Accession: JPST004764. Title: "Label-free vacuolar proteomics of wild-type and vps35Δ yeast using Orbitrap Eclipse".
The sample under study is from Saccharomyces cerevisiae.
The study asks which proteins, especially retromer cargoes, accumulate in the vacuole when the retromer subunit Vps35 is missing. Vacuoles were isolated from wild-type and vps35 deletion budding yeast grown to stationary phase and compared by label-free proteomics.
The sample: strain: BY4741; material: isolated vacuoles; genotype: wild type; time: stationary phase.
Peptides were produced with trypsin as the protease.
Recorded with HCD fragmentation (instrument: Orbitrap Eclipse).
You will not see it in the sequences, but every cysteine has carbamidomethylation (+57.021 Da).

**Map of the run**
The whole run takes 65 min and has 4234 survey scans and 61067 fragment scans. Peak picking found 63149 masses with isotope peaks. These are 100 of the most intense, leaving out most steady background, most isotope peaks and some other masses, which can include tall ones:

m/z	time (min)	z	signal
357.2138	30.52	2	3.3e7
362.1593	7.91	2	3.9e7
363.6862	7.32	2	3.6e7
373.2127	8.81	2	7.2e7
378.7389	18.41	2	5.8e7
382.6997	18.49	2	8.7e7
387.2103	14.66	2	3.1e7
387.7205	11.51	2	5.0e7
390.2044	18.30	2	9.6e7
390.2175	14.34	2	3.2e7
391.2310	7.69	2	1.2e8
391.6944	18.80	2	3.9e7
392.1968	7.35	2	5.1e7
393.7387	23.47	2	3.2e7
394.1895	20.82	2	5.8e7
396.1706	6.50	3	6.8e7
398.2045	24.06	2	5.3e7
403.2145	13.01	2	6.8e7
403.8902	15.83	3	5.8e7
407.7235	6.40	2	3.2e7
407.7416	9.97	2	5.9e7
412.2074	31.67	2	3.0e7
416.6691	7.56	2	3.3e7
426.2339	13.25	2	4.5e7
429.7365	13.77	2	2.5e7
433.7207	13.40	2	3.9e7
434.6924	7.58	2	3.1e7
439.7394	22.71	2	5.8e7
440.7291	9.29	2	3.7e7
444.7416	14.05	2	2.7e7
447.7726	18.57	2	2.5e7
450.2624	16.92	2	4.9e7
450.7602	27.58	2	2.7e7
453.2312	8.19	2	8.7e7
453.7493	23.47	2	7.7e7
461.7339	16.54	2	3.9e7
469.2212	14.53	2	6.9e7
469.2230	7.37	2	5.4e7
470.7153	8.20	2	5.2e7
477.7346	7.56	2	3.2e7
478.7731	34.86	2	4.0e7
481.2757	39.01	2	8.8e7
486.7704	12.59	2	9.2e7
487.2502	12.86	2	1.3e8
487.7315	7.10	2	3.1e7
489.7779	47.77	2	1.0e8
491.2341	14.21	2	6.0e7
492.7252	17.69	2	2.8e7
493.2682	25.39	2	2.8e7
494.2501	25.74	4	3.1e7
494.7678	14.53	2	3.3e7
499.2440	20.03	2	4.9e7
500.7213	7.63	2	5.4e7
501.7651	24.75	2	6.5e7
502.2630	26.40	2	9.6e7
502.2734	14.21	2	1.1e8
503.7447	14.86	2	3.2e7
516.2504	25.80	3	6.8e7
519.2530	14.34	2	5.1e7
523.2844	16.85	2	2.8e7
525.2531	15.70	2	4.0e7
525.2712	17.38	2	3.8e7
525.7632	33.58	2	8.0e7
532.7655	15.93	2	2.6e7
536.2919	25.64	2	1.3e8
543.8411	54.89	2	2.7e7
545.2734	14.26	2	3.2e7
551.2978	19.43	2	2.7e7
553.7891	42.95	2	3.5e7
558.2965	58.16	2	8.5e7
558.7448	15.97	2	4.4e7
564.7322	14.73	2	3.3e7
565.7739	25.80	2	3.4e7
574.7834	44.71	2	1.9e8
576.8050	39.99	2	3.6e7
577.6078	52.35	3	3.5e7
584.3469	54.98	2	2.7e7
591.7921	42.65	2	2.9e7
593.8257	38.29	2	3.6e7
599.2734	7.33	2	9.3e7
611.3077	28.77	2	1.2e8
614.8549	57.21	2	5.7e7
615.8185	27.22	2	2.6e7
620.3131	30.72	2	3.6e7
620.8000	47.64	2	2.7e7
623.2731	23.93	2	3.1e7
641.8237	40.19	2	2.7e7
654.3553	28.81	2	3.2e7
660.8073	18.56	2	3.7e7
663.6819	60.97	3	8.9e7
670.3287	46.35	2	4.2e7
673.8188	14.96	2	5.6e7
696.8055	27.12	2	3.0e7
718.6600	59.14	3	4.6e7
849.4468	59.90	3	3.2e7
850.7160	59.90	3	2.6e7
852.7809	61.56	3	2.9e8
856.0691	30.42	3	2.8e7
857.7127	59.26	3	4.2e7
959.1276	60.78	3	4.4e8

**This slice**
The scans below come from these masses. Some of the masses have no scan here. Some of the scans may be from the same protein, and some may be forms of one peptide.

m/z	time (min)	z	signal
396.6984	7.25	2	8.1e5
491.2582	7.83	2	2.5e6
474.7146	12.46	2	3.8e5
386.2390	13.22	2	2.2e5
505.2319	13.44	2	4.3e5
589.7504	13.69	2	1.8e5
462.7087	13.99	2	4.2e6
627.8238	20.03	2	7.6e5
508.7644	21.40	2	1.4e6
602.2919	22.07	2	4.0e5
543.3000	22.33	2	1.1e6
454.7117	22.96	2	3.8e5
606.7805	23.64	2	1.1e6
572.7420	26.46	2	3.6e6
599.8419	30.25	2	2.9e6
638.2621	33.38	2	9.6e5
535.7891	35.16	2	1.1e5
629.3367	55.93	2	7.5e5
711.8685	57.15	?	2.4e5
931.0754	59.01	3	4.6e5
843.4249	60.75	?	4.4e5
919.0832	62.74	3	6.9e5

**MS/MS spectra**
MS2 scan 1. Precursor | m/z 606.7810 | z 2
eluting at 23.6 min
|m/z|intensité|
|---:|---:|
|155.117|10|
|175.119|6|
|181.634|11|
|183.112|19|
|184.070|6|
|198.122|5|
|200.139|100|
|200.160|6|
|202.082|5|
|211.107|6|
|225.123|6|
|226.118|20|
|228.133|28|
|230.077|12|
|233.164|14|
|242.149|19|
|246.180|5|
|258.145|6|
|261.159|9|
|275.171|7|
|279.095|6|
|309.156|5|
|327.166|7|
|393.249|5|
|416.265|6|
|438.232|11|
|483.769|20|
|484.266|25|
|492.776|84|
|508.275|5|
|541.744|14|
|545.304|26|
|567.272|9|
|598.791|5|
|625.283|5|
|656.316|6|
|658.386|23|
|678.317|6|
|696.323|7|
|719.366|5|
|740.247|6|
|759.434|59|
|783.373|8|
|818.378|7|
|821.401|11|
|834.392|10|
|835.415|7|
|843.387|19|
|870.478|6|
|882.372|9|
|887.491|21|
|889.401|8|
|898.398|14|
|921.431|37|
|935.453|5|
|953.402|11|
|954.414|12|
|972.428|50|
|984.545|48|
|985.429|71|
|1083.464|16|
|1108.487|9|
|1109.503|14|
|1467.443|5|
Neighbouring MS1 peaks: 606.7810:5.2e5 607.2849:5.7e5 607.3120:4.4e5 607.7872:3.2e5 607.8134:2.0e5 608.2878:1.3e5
Possible peptides:
1. NLSDQM(ox)DFVK 0.99
Protein: Sterol 24-C-methyltransferase ERG6 (ERG6, P25087)
Explained peaks:
a2+	200.139
y8+	985.429
y8-CH4SO+	921.431
b2+	228.133
y7+	898.398
y7-CH4SO+	834.392
y6+	783.373
b2-NH3+	211.107
y3+	393.249
y6-CH4SO+	719.366
y4+	508.275
y2+	246.180

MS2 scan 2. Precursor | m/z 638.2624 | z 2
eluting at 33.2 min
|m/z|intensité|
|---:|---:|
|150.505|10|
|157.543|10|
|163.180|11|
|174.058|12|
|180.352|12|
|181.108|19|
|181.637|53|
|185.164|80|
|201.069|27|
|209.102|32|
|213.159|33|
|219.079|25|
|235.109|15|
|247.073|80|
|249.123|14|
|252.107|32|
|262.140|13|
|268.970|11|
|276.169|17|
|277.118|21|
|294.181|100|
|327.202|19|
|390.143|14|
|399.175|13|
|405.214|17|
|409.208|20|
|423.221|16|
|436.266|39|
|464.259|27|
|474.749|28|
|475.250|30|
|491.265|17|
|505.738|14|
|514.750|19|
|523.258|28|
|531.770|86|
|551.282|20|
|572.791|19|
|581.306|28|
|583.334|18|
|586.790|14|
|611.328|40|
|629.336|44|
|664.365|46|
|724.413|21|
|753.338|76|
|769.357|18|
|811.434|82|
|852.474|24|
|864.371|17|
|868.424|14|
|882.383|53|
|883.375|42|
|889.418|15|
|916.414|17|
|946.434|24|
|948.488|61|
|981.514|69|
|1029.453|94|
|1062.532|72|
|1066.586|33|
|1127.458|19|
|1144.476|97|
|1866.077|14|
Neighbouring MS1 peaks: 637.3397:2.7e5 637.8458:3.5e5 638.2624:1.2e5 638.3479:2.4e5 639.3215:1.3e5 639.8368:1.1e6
Possible peptides:
1. MDFEENTFDK 0.99
Protein: Sterol 24-C-methyltransferase ERG6 (ERG6, P25087)
Explained peaks:
y9+	1144.476
y8+	1029.453
b2+	247.073
y6+	753.338
y7+	882.383
a2+	219.079
y3+	409.208
y9-NH3+	1127.458
y7-H2O+	864.371
y2+	262.140

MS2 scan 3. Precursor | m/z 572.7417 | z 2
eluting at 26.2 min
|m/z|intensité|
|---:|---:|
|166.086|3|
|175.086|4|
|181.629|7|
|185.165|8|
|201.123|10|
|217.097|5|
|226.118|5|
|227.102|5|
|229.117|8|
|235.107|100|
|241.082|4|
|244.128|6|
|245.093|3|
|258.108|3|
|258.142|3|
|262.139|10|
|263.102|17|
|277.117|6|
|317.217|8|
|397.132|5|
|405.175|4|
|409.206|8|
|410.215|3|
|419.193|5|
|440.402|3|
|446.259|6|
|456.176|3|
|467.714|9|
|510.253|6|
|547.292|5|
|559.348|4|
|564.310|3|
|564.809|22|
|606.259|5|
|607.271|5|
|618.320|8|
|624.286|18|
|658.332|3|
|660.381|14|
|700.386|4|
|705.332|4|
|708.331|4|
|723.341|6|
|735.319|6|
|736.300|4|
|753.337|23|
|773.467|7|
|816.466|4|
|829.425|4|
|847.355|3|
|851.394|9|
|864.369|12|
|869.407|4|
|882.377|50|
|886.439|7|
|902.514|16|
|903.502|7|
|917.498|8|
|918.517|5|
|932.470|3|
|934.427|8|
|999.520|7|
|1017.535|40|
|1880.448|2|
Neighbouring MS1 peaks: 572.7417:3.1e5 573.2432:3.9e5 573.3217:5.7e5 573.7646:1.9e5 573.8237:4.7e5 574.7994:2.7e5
Compared with scan 2, the neutral mass is about 131.04 Da lighter. Recurring here: scan 2's y2+, y3+, y6+ and y7+.
Possible peptides:
1. DFEENTFDK 0.99
Protein: Sterol 24-C-methyltransferase ERG6 (ERG6, P25087)
Explained peaks:
a2+	235.107
y7+	882.377
y6+	753.337
y5+	624.286
b2+	263.102
y7-H2O+	864.369
y2+	262.139
y3+	409.206
internal FE	277.117
y2-H2O+	244.128
y4+	510.253
y6-H2O+	735.319
y5-NH3+	607.271
y6-NH3+	736.300
b2-H2O+	245.093

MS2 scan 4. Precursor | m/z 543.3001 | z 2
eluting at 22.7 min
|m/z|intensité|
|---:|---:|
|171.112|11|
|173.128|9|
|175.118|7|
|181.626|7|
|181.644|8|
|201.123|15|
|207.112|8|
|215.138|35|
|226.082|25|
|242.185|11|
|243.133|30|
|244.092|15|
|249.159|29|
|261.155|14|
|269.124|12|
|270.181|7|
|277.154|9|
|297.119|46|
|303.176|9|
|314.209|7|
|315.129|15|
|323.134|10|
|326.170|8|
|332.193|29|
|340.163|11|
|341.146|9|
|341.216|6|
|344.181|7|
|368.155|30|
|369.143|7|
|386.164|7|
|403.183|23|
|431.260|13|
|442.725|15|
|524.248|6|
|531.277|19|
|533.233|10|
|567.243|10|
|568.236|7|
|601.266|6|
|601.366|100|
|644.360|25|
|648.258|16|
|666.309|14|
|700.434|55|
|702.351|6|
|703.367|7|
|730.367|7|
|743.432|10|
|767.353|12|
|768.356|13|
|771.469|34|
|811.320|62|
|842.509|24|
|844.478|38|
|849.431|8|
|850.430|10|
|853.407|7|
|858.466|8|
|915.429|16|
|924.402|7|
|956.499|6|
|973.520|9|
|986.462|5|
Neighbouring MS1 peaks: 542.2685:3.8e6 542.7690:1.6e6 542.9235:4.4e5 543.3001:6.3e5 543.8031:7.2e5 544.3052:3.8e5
Possible peptides:
1. ENAAVGLVAGGK 0.99
Protein: Sterol 24-C-methyltransferase ERG6 (ERG6, P25087)
Explained peaks:
y7+	601.366
y8+	700.434
b3-H2O+	297.119
y9+	771.469
b4-H2O+	368.155
y4+	332.193
b2-H2O+	226.082
y10+	842.509
b2+	244.092
b3+	315.129
y3+	261.155
y5+	431.260
internal VGL	270.181
b4-NH3+	369.143
b4+	386.164
b6-H2O+	524.248
internal AVGL	341.216

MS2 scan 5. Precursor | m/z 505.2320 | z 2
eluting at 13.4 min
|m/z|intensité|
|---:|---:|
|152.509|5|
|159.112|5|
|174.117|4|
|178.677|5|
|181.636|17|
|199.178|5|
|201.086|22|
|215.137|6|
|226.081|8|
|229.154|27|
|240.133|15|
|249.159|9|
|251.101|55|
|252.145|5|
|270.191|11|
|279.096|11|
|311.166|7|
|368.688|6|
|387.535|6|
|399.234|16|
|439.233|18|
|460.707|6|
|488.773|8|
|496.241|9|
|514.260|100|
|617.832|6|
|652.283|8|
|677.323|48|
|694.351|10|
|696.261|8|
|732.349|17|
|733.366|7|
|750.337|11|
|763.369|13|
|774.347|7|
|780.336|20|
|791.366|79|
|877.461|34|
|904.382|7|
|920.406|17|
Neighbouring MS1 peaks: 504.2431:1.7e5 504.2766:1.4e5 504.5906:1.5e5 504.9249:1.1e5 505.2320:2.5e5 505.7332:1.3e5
Possible peptides:
1. RLEDYNEA 0.99
Protein: Sterol 24-C-methyltransferase ERG6 (ERG6, P25087)
Explained peaks:
b4+	514.260
b6+	791.366
internal DY-CO	251.101
b5+	677.323
y2-H2O+	201.086
b7+	920.406
b3+	399.234
a6+	763.369
internal DY	279.096
b2+	270.191
b7++	460.707

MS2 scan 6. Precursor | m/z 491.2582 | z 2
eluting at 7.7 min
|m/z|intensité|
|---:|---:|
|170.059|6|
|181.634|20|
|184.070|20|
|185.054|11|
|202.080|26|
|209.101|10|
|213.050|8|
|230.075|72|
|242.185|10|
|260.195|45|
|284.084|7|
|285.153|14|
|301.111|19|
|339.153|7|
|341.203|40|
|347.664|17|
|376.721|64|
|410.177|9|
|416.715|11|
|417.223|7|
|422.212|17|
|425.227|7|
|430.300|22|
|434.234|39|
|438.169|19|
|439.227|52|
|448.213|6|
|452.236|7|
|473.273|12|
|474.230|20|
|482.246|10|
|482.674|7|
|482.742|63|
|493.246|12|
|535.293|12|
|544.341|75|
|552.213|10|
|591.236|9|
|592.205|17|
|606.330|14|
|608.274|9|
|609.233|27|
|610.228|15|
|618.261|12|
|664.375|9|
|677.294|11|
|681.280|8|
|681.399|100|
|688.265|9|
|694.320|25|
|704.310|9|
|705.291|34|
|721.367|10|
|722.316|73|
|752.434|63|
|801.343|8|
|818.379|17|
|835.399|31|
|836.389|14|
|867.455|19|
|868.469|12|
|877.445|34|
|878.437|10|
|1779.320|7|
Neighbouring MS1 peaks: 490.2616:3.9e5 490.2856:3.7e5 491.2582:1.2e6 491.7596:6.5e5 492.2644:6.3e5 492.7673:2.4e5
Possible peptides:
1. NDAHNGLLK 0.99
Protein: ATP synthase subunit 5, mitochondrial (ATP5, P09457)
Explained peaks:
y6+	681.399
y5+	544.341
b7+	722.316
b2+	230.075
y7++	376.721
prec-NH3++	482.742
y7+	752.434
y2+	260.195
y6++	341.203
y8++	434.234
b7-NH3+	705.291
b8+	835.399
b6+	609.233
a2+	202.080
a7+	694.320
y4+	430.300
b4+	438.169
b3+	301.111
y8+	867.455
b8-NH3+	818.379
internal HNGL	422.212
b6-NH3+	592.205
internal NGL	285.153
prec-H2O++	482.246
b5+	552.213
y2-H2O+	242.185
internal AH	209.101
a4+	410.177
y6-NH3+	664.375
b7-H2O+	704.310
b2-NH3+	213.050
y8-H2O++	425.227
b3-NH3+	284.084

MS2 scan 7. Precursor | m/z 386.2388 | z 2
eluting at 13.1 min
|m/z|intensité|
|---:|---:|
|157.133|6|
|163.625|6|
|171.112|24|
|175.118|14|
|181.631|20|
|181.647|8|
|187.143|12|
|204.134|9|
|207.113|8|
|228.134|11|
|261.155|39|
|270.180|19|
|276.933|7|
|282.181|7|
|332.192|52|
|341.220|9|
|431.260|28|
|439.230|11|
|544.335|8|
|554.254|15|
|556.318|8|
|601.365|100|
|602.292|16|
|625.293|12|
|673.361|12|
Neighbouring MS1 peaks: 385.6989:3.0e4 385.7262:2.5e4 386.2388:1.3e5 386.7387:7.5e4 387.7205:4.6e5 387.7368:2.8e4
Relative to scan 4, this peptide measures about 314.12 Da lighter. Shared peaks include that scan's y3+, y4+, y5+ and y7+.
Possible peptides:
1. AVGLVAGGK 0.99
Protein: Sterol 24-C-methyltransferase ERG6 (ERG6, P25087)
Explained peaks:
y7+	601.365
y4+	332.192
y3+	261.155
y5+	431.260
b2+	171.112
internal VGL	270.180
b3+	228.134
y2+	204.134
b4+	341.220

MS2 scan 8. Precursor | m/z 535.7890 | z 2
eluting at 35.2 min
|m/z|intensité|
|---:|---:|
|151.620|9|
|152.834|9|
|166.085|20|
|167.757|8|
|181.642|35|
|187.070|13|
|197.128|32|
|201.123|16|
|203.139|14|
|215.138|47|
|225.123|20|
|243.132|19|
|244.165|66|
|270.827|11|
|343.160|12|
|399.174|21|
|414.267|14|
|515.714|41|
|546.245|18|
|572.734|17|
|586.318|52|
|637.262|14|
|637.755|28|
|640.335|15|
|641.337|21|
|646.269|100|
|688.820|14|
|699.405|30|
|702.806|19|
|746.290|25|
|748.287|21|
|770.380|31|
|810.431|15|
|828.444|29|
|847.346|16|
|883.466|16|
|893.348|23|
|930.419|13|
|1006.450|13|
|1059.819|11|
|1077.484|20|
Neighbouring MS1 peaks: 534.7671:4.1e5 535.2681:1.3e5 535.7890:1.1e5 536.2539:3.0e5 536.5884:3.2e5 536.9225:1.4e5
Possible peptides:
1. EIELGDGIPK 0.99
Protein: Sterol 24-C-methyltransferase ERG6 (ERG6, P25087)
Explained peaks:
y2+	244.165
y6+	586.318
a2+	215.138
y7+	699.405
y8+	828.444
b2-H2O+	225.123
b2+	243.132
y8-H2O+	810.431
y4+	414.267
internal LGDG	343.160

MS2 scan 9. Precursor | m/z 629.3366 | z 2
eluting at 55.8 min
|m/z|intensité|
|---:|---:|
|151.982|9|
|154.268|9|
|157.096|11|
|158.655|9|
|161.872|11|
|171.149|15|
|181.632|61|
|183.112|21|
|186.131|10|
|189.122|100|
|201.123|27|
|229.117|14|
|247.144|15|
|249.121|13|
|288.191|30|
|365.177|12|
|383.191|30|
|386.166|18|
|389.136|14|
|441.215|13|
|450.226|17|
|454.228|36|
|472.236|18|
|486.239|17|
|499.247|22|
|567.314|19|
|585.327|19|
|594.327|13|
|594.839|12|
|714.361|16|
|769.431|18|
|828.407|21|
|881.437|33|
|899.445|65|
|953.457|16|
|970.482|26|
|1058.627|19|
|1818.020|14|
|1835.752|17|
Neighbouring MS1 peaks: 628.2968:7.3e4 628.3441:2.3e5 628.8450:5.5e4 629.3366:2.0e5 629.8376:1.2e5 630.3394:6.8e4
Possible peptides:
1. EVTAALENAAVGL 0.99
Protein: Sterol 24-C-methyltransferase ERG6 (ERG6, P25087)
Explained peaks:
y2+	189.122
b9+	899.445
b5-H2O+	454.228
b9-H2O+	881.437
y3+	288.191
b4-H2O+	383.191
a2+	201.123
b10+	970.482
b8+	828.407
b6+	585.327
b6-H2O+	567.314
internal ENAA	386.166
b5+	472.236
b7+	714.361
b10-NH3+	953.457
b2+	229.117
internal VG	157.096

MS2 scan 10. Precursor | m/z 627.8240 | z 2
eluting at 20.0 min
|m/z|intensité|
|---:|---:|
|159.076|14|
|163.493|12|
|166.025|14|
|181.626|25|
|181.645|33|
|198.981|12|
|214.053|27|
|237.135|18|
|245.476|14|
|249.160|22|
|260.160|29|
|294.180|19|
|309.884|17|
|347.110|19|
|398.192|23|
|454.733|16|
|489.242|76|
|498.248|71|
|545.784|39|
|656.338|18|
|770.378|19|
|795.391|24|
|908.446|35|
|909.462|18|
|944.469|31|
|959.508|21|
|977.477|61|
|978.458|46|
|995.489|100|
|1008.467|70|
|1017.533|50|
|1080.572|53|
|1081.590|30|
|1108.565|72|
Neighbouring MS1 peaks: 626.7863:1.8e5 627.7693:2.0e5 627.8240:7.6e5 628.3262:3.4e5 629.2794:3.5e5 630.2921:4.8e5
Possible peptides:
1. TGHIRDDISIQ 0.99
Protein: Acetyl-CoA carboxylase (ACC1, Q00955)
Explained peaks:
b9+	995.489
b9-H2O++	489.242
b10+	1108.565
b9++	498.248
b9-H2O+	977.477
a10+	1080.572
b9-NH3+	978.458
b10-H2O++	545.784
b8+	908.446
y2+	260.160
b7++	398.192
y8+	959.508
b8++	454.733
b2+	159.076

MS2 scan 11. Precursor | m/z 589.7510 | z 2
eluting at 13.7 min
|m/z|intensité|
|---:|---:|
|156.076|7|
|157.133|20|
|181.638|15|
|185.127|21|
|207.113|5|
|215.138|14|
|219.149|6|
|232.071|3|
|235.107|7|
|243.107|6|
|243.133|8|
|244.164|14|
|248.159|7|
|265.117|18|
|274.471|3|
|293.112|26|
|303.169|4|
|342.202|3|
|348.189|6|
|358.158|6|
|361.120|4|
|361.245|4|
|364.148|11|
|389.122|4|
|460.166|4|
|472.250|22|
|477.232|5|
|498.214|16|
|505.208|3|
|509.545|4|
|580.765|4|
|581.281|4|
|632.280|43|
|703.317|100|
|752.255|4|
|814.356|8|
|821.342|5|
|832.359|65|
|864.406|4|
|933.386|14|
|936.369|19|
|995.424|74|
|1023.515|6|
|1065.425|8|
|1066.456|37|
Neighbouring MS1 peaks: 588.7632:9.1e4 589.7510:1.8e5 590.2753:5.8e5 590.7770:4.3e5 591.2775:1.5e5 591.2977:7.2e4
Possible peptides:
1. LEDYNEATHS 0.70
2. other 0.30
Protein: Sterol 24-C-methyltransferase ERG6 (ERG6, P25087), if the peptide is right
Explained peaks:
y8+	936.369
a2+	215.138
y9+	1065.425
b2+	243.133
b3+	358.158
y2+	243.107
y7+	821.342
y8-NH3++	460.166

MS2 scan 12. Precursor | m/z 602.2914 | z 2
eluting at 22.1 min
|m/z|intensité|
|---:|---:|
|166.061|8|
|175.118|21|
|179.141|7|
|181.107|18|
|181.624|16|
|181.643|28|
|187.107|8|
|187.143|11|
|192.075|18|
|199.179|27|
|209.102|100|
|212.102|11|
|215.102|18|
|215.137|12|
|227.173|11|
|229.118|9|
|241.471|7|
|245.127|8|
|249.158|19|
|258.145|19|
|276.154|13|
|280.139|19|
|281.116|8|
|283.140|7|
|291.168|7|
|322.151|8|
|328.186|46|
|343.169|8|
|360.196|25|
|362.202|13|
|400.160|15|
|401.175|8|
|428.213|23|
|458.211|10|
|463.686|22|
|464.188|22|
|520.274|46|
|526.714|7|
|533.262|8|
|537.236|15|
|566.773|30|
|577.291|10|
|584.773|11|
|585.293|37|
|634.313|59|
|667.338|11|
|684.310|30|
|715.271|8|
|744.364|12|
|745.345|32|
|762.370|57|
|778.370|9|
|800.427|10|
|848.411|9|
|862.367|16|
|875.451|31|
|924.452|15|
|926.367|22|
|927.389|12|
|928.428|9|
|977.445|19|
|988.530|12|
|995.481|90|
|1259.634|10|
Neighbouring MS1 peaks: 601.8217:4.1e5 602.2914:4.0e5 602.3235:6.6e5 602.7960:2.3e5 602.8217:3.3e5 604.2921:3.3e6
Possible peptides:
1. AHAEQFPFEK 0.99
Protein: Ribosome-associated complex subunit SSZ1 (SSZ1, P38788)
Explained peaks:
b2+	209.102
y8+	995.481
y4+	520.274
b6+	684.310
y9++	566.773
y2-H2O+	258.145
b3+	280.139
a2+	181.107
y7+	924.452
b5+	537.236
y2+	276.154
y5+	667.338
b8+	928.428
y6-NH3+	778.370

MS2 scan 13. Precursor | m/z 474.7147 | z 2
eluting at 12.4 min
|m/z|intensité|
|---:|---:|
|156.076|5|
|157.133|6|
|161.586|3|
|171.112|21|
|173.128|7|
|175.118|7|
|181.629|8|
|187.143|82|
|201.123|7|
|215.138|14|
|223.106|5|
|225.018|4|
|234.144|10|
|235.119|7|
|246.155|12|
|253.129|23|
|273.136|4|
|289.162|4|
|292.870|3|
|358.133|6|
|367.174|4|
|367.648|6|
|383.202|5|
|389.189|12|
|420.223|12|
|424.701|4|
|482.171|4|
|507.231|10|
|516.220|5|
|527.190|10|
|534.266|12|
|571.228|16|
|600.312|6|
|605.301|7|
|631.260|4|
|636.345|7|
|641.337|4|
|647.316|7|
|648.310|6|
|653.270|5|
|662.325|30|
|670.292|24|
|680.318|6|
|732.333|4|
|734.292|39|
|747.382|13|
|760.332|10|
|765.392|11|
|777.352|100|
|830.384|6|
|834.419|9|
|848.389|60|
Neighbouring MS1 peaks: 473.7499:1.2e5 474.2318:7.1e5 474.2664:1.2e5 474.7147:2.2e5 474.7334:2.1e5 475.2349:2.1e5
Possible peptides:
1. TLYGM(ox)NPH 0.99
Protein: Acetyl-CoA carboxylase (ACC1, Q00955)
Explained peaks:
a2+	187.143
y6+	734.292
y6-CH4SO+	670.292
y2+	253.129
y5+	571.228
b2+	215.138
y5-CH4SO+	507.231
y2-H2O+	235.119
y6++	367.648
y1+	156.076
internal YGM(ox)N	482.171
y3+	367.174

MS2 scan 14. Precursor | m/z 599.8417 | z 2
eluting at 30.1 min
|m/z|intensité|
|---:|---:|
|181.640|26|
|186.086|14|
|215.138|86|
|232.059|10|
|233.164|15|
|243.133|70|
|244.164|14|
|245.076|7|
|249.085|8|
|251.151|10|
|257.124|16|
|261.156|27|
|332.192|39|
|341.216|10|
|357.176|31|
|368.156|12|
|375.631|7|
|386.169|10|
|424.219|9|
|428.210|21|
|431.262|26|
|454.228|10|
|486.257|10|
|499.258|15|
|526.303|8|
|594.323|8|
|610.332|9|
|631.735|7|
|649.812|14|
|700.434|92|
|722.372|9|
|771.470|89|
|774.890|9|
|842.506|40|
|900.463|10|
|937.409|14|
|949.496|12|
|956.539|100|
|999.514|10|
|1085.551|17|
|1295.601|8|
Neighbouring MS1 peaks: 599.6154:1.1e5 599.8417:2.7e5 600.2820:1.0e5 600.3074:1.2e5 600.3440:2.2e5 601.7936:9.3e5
Relative to scan 4, the neutral mass is about 113.08 Da heavier. The peaks in common include that scan's y3+, y4+, y5+, y8+, y9+ and y10+. Shifted by that mass: that scan's b2+ to 357.176 (b3+ here), b3+ to 428.210 (b4+ here).
Possible peptides:
1. LENAAVGLVAGGK 0.99
Protein: Sterol 24-C-methyltransferase ERG6 (ERG6, P25087)
Explained peaks:
y11+	956.539
y8+	700.434
y9+	771.470
a2+	215.138
b2+	243.133
y10+	842.506
y4+	332.192
b3+	357.176
y3+	261.156
y5+	431.262
b4+	428.210
internal NAA	257.124
internal NA	186.086
internal ENAA	386.169
internal AVGL	341.216

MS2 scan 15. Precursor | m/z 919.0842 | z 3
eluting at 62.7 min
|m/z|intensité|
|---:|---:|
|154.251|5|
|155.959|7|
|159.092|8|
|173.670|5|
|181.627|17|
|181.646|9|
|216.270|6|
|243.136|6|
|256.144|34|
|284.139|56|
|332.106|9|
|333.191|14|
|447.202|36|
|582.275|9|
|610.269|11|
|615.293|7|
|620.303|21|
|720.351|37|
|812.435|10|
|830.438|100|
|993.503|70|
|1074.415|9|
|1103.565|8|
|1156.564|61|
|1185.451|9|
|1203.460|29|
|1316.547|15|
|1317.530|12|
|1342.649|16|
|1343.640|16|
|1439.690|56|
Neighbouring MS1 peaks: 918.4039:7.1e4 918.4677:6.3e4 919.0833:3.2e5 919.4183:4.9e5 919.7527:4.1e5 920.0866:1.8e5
Possible peptides:
1. VSEDLADNDDEIPWYYPLTGEWK 0.90
Protein: Sterol 24-C-methyltransferase ERG6 (ERG6, P25087)
Explained peaks:
y7+	830.438
y8+	993.503
y9+	1156.564
internal PW	284.139
y11+	1439.690
y11++	720.351
internal PWY	447.202
internal PW-CO	256.144
b11+	1203.460
y5+	620.303
y10+	1342.649
b12+	1316.547
y2+	333.191
internal PWYY	610.269
y7-H2O+	812.435
internal SED	332.106
b11-H2O+	1185.451
b10+	1074.415
Imm-W	159.092
b6+	615.293

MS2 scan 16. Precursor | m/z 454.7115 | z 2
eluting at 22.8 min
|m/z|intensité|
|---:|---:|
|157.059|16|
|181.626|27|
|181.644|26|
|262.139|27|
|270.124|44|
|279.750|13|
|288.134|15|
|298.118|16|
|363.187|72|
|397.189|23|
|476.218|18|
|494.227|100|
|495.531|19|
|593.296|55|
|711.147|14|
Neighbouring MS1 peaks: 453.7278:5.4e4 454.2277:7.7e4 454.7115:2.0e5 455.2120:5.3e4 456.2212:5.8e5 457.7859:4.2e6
Possible peptides:
1. EWVMTDK 0.99
Protein: Sterol 24-C-methyltransferase ERG6 (ERG6, P25087)
Explained peaks:
y4+	494.227
y3+	363.187
y5+	593.296
y2+	262.139
b3-H2O+	397.189
y4-H2O+	476.218
b2-H2O+	298.118
a2+	288.134

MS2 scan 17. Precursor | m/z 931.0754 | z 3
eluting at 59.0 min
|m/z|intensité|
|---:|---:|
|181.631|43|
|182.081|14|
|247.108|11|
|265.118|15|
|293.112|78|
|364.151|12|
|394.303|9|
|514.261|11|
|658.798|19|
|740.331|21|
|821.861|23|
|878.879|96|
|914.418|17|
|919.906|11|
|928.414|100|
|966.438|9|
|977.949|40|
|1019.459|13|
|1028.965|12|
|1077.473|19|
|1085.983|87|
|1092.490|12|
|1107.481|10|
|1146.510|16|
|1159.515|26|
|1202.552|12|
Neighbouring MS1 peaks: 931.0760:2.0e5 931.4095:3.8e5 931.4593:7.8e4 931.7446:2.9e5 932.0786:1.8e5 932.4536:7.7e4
Possible peptides:
1. RLEDYNEATHSYYNVVTDFYEY 0.99
Protein: Sterol 24-C-methyltransferase ERG6 (ERG6, P25087)
Explained peaks:
b15++	928.414
b14++	878.879
b18++	1085.983
y2-H2O+	293.112
b16++	977.949
b19++	1159.515
b13++	821.861
b12++	740.331
b11++	658.798
b18-NH3++	1077.473
y1+	182.081
b17-H2O++	1019.459
b9+	1092.490
internal TDF	364.151
b15-NH3++	919.906
b4+	514.261

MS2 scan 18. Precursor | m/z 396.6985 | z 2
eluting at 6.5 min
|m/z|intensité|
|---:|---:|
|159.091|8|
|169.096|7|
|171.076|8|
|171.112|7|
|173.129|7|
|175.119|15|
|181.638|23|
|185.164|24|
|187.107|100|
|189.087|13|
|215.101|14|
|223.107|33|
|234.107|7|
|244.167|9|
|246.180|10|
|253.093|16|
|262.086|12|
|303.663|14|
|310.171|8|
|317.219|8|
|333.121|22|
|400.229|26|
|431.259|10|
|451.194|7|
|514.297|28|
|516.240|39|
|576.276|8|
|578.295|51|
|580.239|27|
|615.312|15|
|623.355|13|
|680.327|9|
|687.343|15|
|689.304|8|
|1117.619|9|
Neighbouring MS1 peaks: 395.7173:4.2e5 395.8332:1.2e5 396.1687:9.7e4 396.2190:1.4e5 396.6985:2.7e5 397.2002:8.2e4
Possible peptides:
1. DVM(ox)NAVK 0.80
2. other 0.20
Protein: Delta-1-pyrroline-5-carboxylate dehydrogenase, mitochondrial (PUT2, P07275), if the peptide is right
Explained peaks:
a2+	187.107
y5+	578.295
y5-CH4SO+	514.297
internal M(ox)NA	333.121
b2+	215.101
y4+	431.259
y2+	246.180
y3+	317.219

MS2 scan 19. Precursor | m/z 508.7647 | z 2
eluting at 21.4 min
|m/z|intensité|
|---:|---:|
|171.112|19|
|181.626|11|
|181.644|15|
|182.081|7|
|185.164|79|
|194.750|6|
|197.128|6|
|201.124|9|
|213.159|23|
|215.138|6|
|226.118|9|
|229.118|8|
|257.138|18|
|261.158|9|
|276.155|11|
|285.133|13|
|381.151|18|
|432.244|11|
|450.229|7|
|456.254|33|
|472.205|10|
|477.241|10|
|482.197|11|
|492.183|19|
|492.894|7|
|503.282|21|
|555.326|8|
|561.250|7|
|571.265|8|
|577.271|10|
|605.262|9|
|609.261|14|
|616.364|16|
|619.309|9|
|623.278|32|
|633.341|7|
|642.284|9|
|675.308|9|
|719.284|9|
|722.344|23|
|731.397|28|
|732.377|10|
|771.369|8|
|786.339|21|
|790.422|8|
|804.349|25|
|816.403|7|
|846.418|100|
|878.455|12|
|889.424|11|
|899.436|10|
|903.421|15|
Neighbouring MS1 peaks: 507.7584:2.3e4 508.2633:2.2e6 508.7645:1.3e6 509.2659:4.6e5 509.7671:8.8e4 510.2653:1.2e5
Possible peptides:
1. AVDDLAGVEK 0.99
Protein: Acetyl-CoA carboxylase (ACC1, Q00955)
Explained peaks:
y8+	846.418
y7+	731.397
y5+	503.282
b2+	171.112
y6+	616.364
y2+	276.155
y4+	432.244

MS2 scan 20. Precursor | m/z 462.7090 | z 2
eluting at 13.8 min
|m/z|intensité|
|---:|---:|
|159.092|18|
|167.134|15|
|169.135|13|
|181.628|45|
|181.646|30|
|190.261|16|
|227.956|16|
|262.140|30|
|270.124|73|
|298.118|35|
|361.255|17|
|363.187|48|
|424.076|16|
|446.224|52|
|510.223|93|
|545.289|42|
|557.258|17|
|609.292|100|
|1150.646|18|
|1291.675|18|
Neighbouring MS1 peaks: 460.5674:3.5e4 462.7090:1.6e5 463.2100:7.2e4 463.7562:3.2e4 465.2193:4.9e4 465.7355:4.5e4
Compared with scan 16, the neutral mass is about 16.00 Da heavier. Recurring here: that scan's y2+ and y3+. Moved by the same mass: that scan's y4+ to 510.223, y5+ to 609.292.
Possible peptides:
1. EWVM(ox)TDK 0.99
Protein: Sterol 24-C-methyltransferase ERG6 (ERG6, P25087)
Explained peaks:
y5+	609.292
y4+	510.223
y4-CH4SO+	446.224
y3+	363.187
y5-CH4SO+	545.289
b2-H2O+	298.118
y2+	262.140
Imm-W	159.092

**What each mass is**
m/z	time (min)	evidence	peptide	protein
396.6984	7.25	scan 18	DVM(ox)NAVK (uncertain)	PUT2, if the peptide is right
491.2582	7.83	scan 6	NDAHNGLLK	ATP5
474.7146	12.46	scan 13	TLYGM(ox)NPH	ACC1
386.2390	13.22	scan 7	AVGLVAGGK	ERG6
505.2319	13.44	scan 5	RLEDYNEA	ERG6
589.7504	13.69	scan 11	LEDYNEATHS (uncertain)	ERG6, if the peptide is right
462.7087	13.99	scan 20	EWVM(ox)TDK	ERG6
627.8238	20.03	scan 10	TGHIRDDISIQ	ACC1
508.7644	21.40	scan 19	AVDDLAGVEK	ACC1
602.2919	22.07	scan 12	AHAEQFPFEK	SSZ1
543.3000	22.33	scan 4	ENAAVGLVAGGK	ERG6
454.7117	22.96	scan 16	EWVMTDK	ERG6
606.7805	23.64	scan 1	NLSDQM(ox)DFVK	ERG6
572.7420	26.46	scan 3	DFEENTFDK	ERG6
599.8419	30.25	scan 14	LENAAVGLVAGGK	ERG6
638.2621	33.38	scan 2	MDFEENTFDK	ERG6
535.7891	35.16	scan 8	EIELGDGIPK	ERG6
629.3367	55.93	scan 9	EVTAALENAAVGL	ERG6
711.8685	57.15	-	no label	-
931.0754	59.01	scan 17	RLEDYNEATHSYYNVVTDFYEY	ERG6
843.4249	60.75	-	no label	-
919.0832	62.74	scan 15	VSEDLADNDDEIPWYYPLTGEWK	ERG6

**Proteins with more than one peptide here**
- Scans 1, 2, 3, 4, 5, 7, 8, 9, 14, 15, 16, 17 and 20: 12 peptides of Sterol 24-C-methyltransferase ERG6 (ERG6, P25087). These scans cover residues 62-83, 166-175, 181-190, 224-230, 244-253, 273-295 and 336-353 of its 383 residues. Scan 11 may belong here too.
- Scans 10, 13 and 19: 3 peptides of Acetyl-CoA carboxylase (ACC1, Q00955). These scans cover residues 420-427, 1344-1354 and 1793-1802 of its 2233 residues.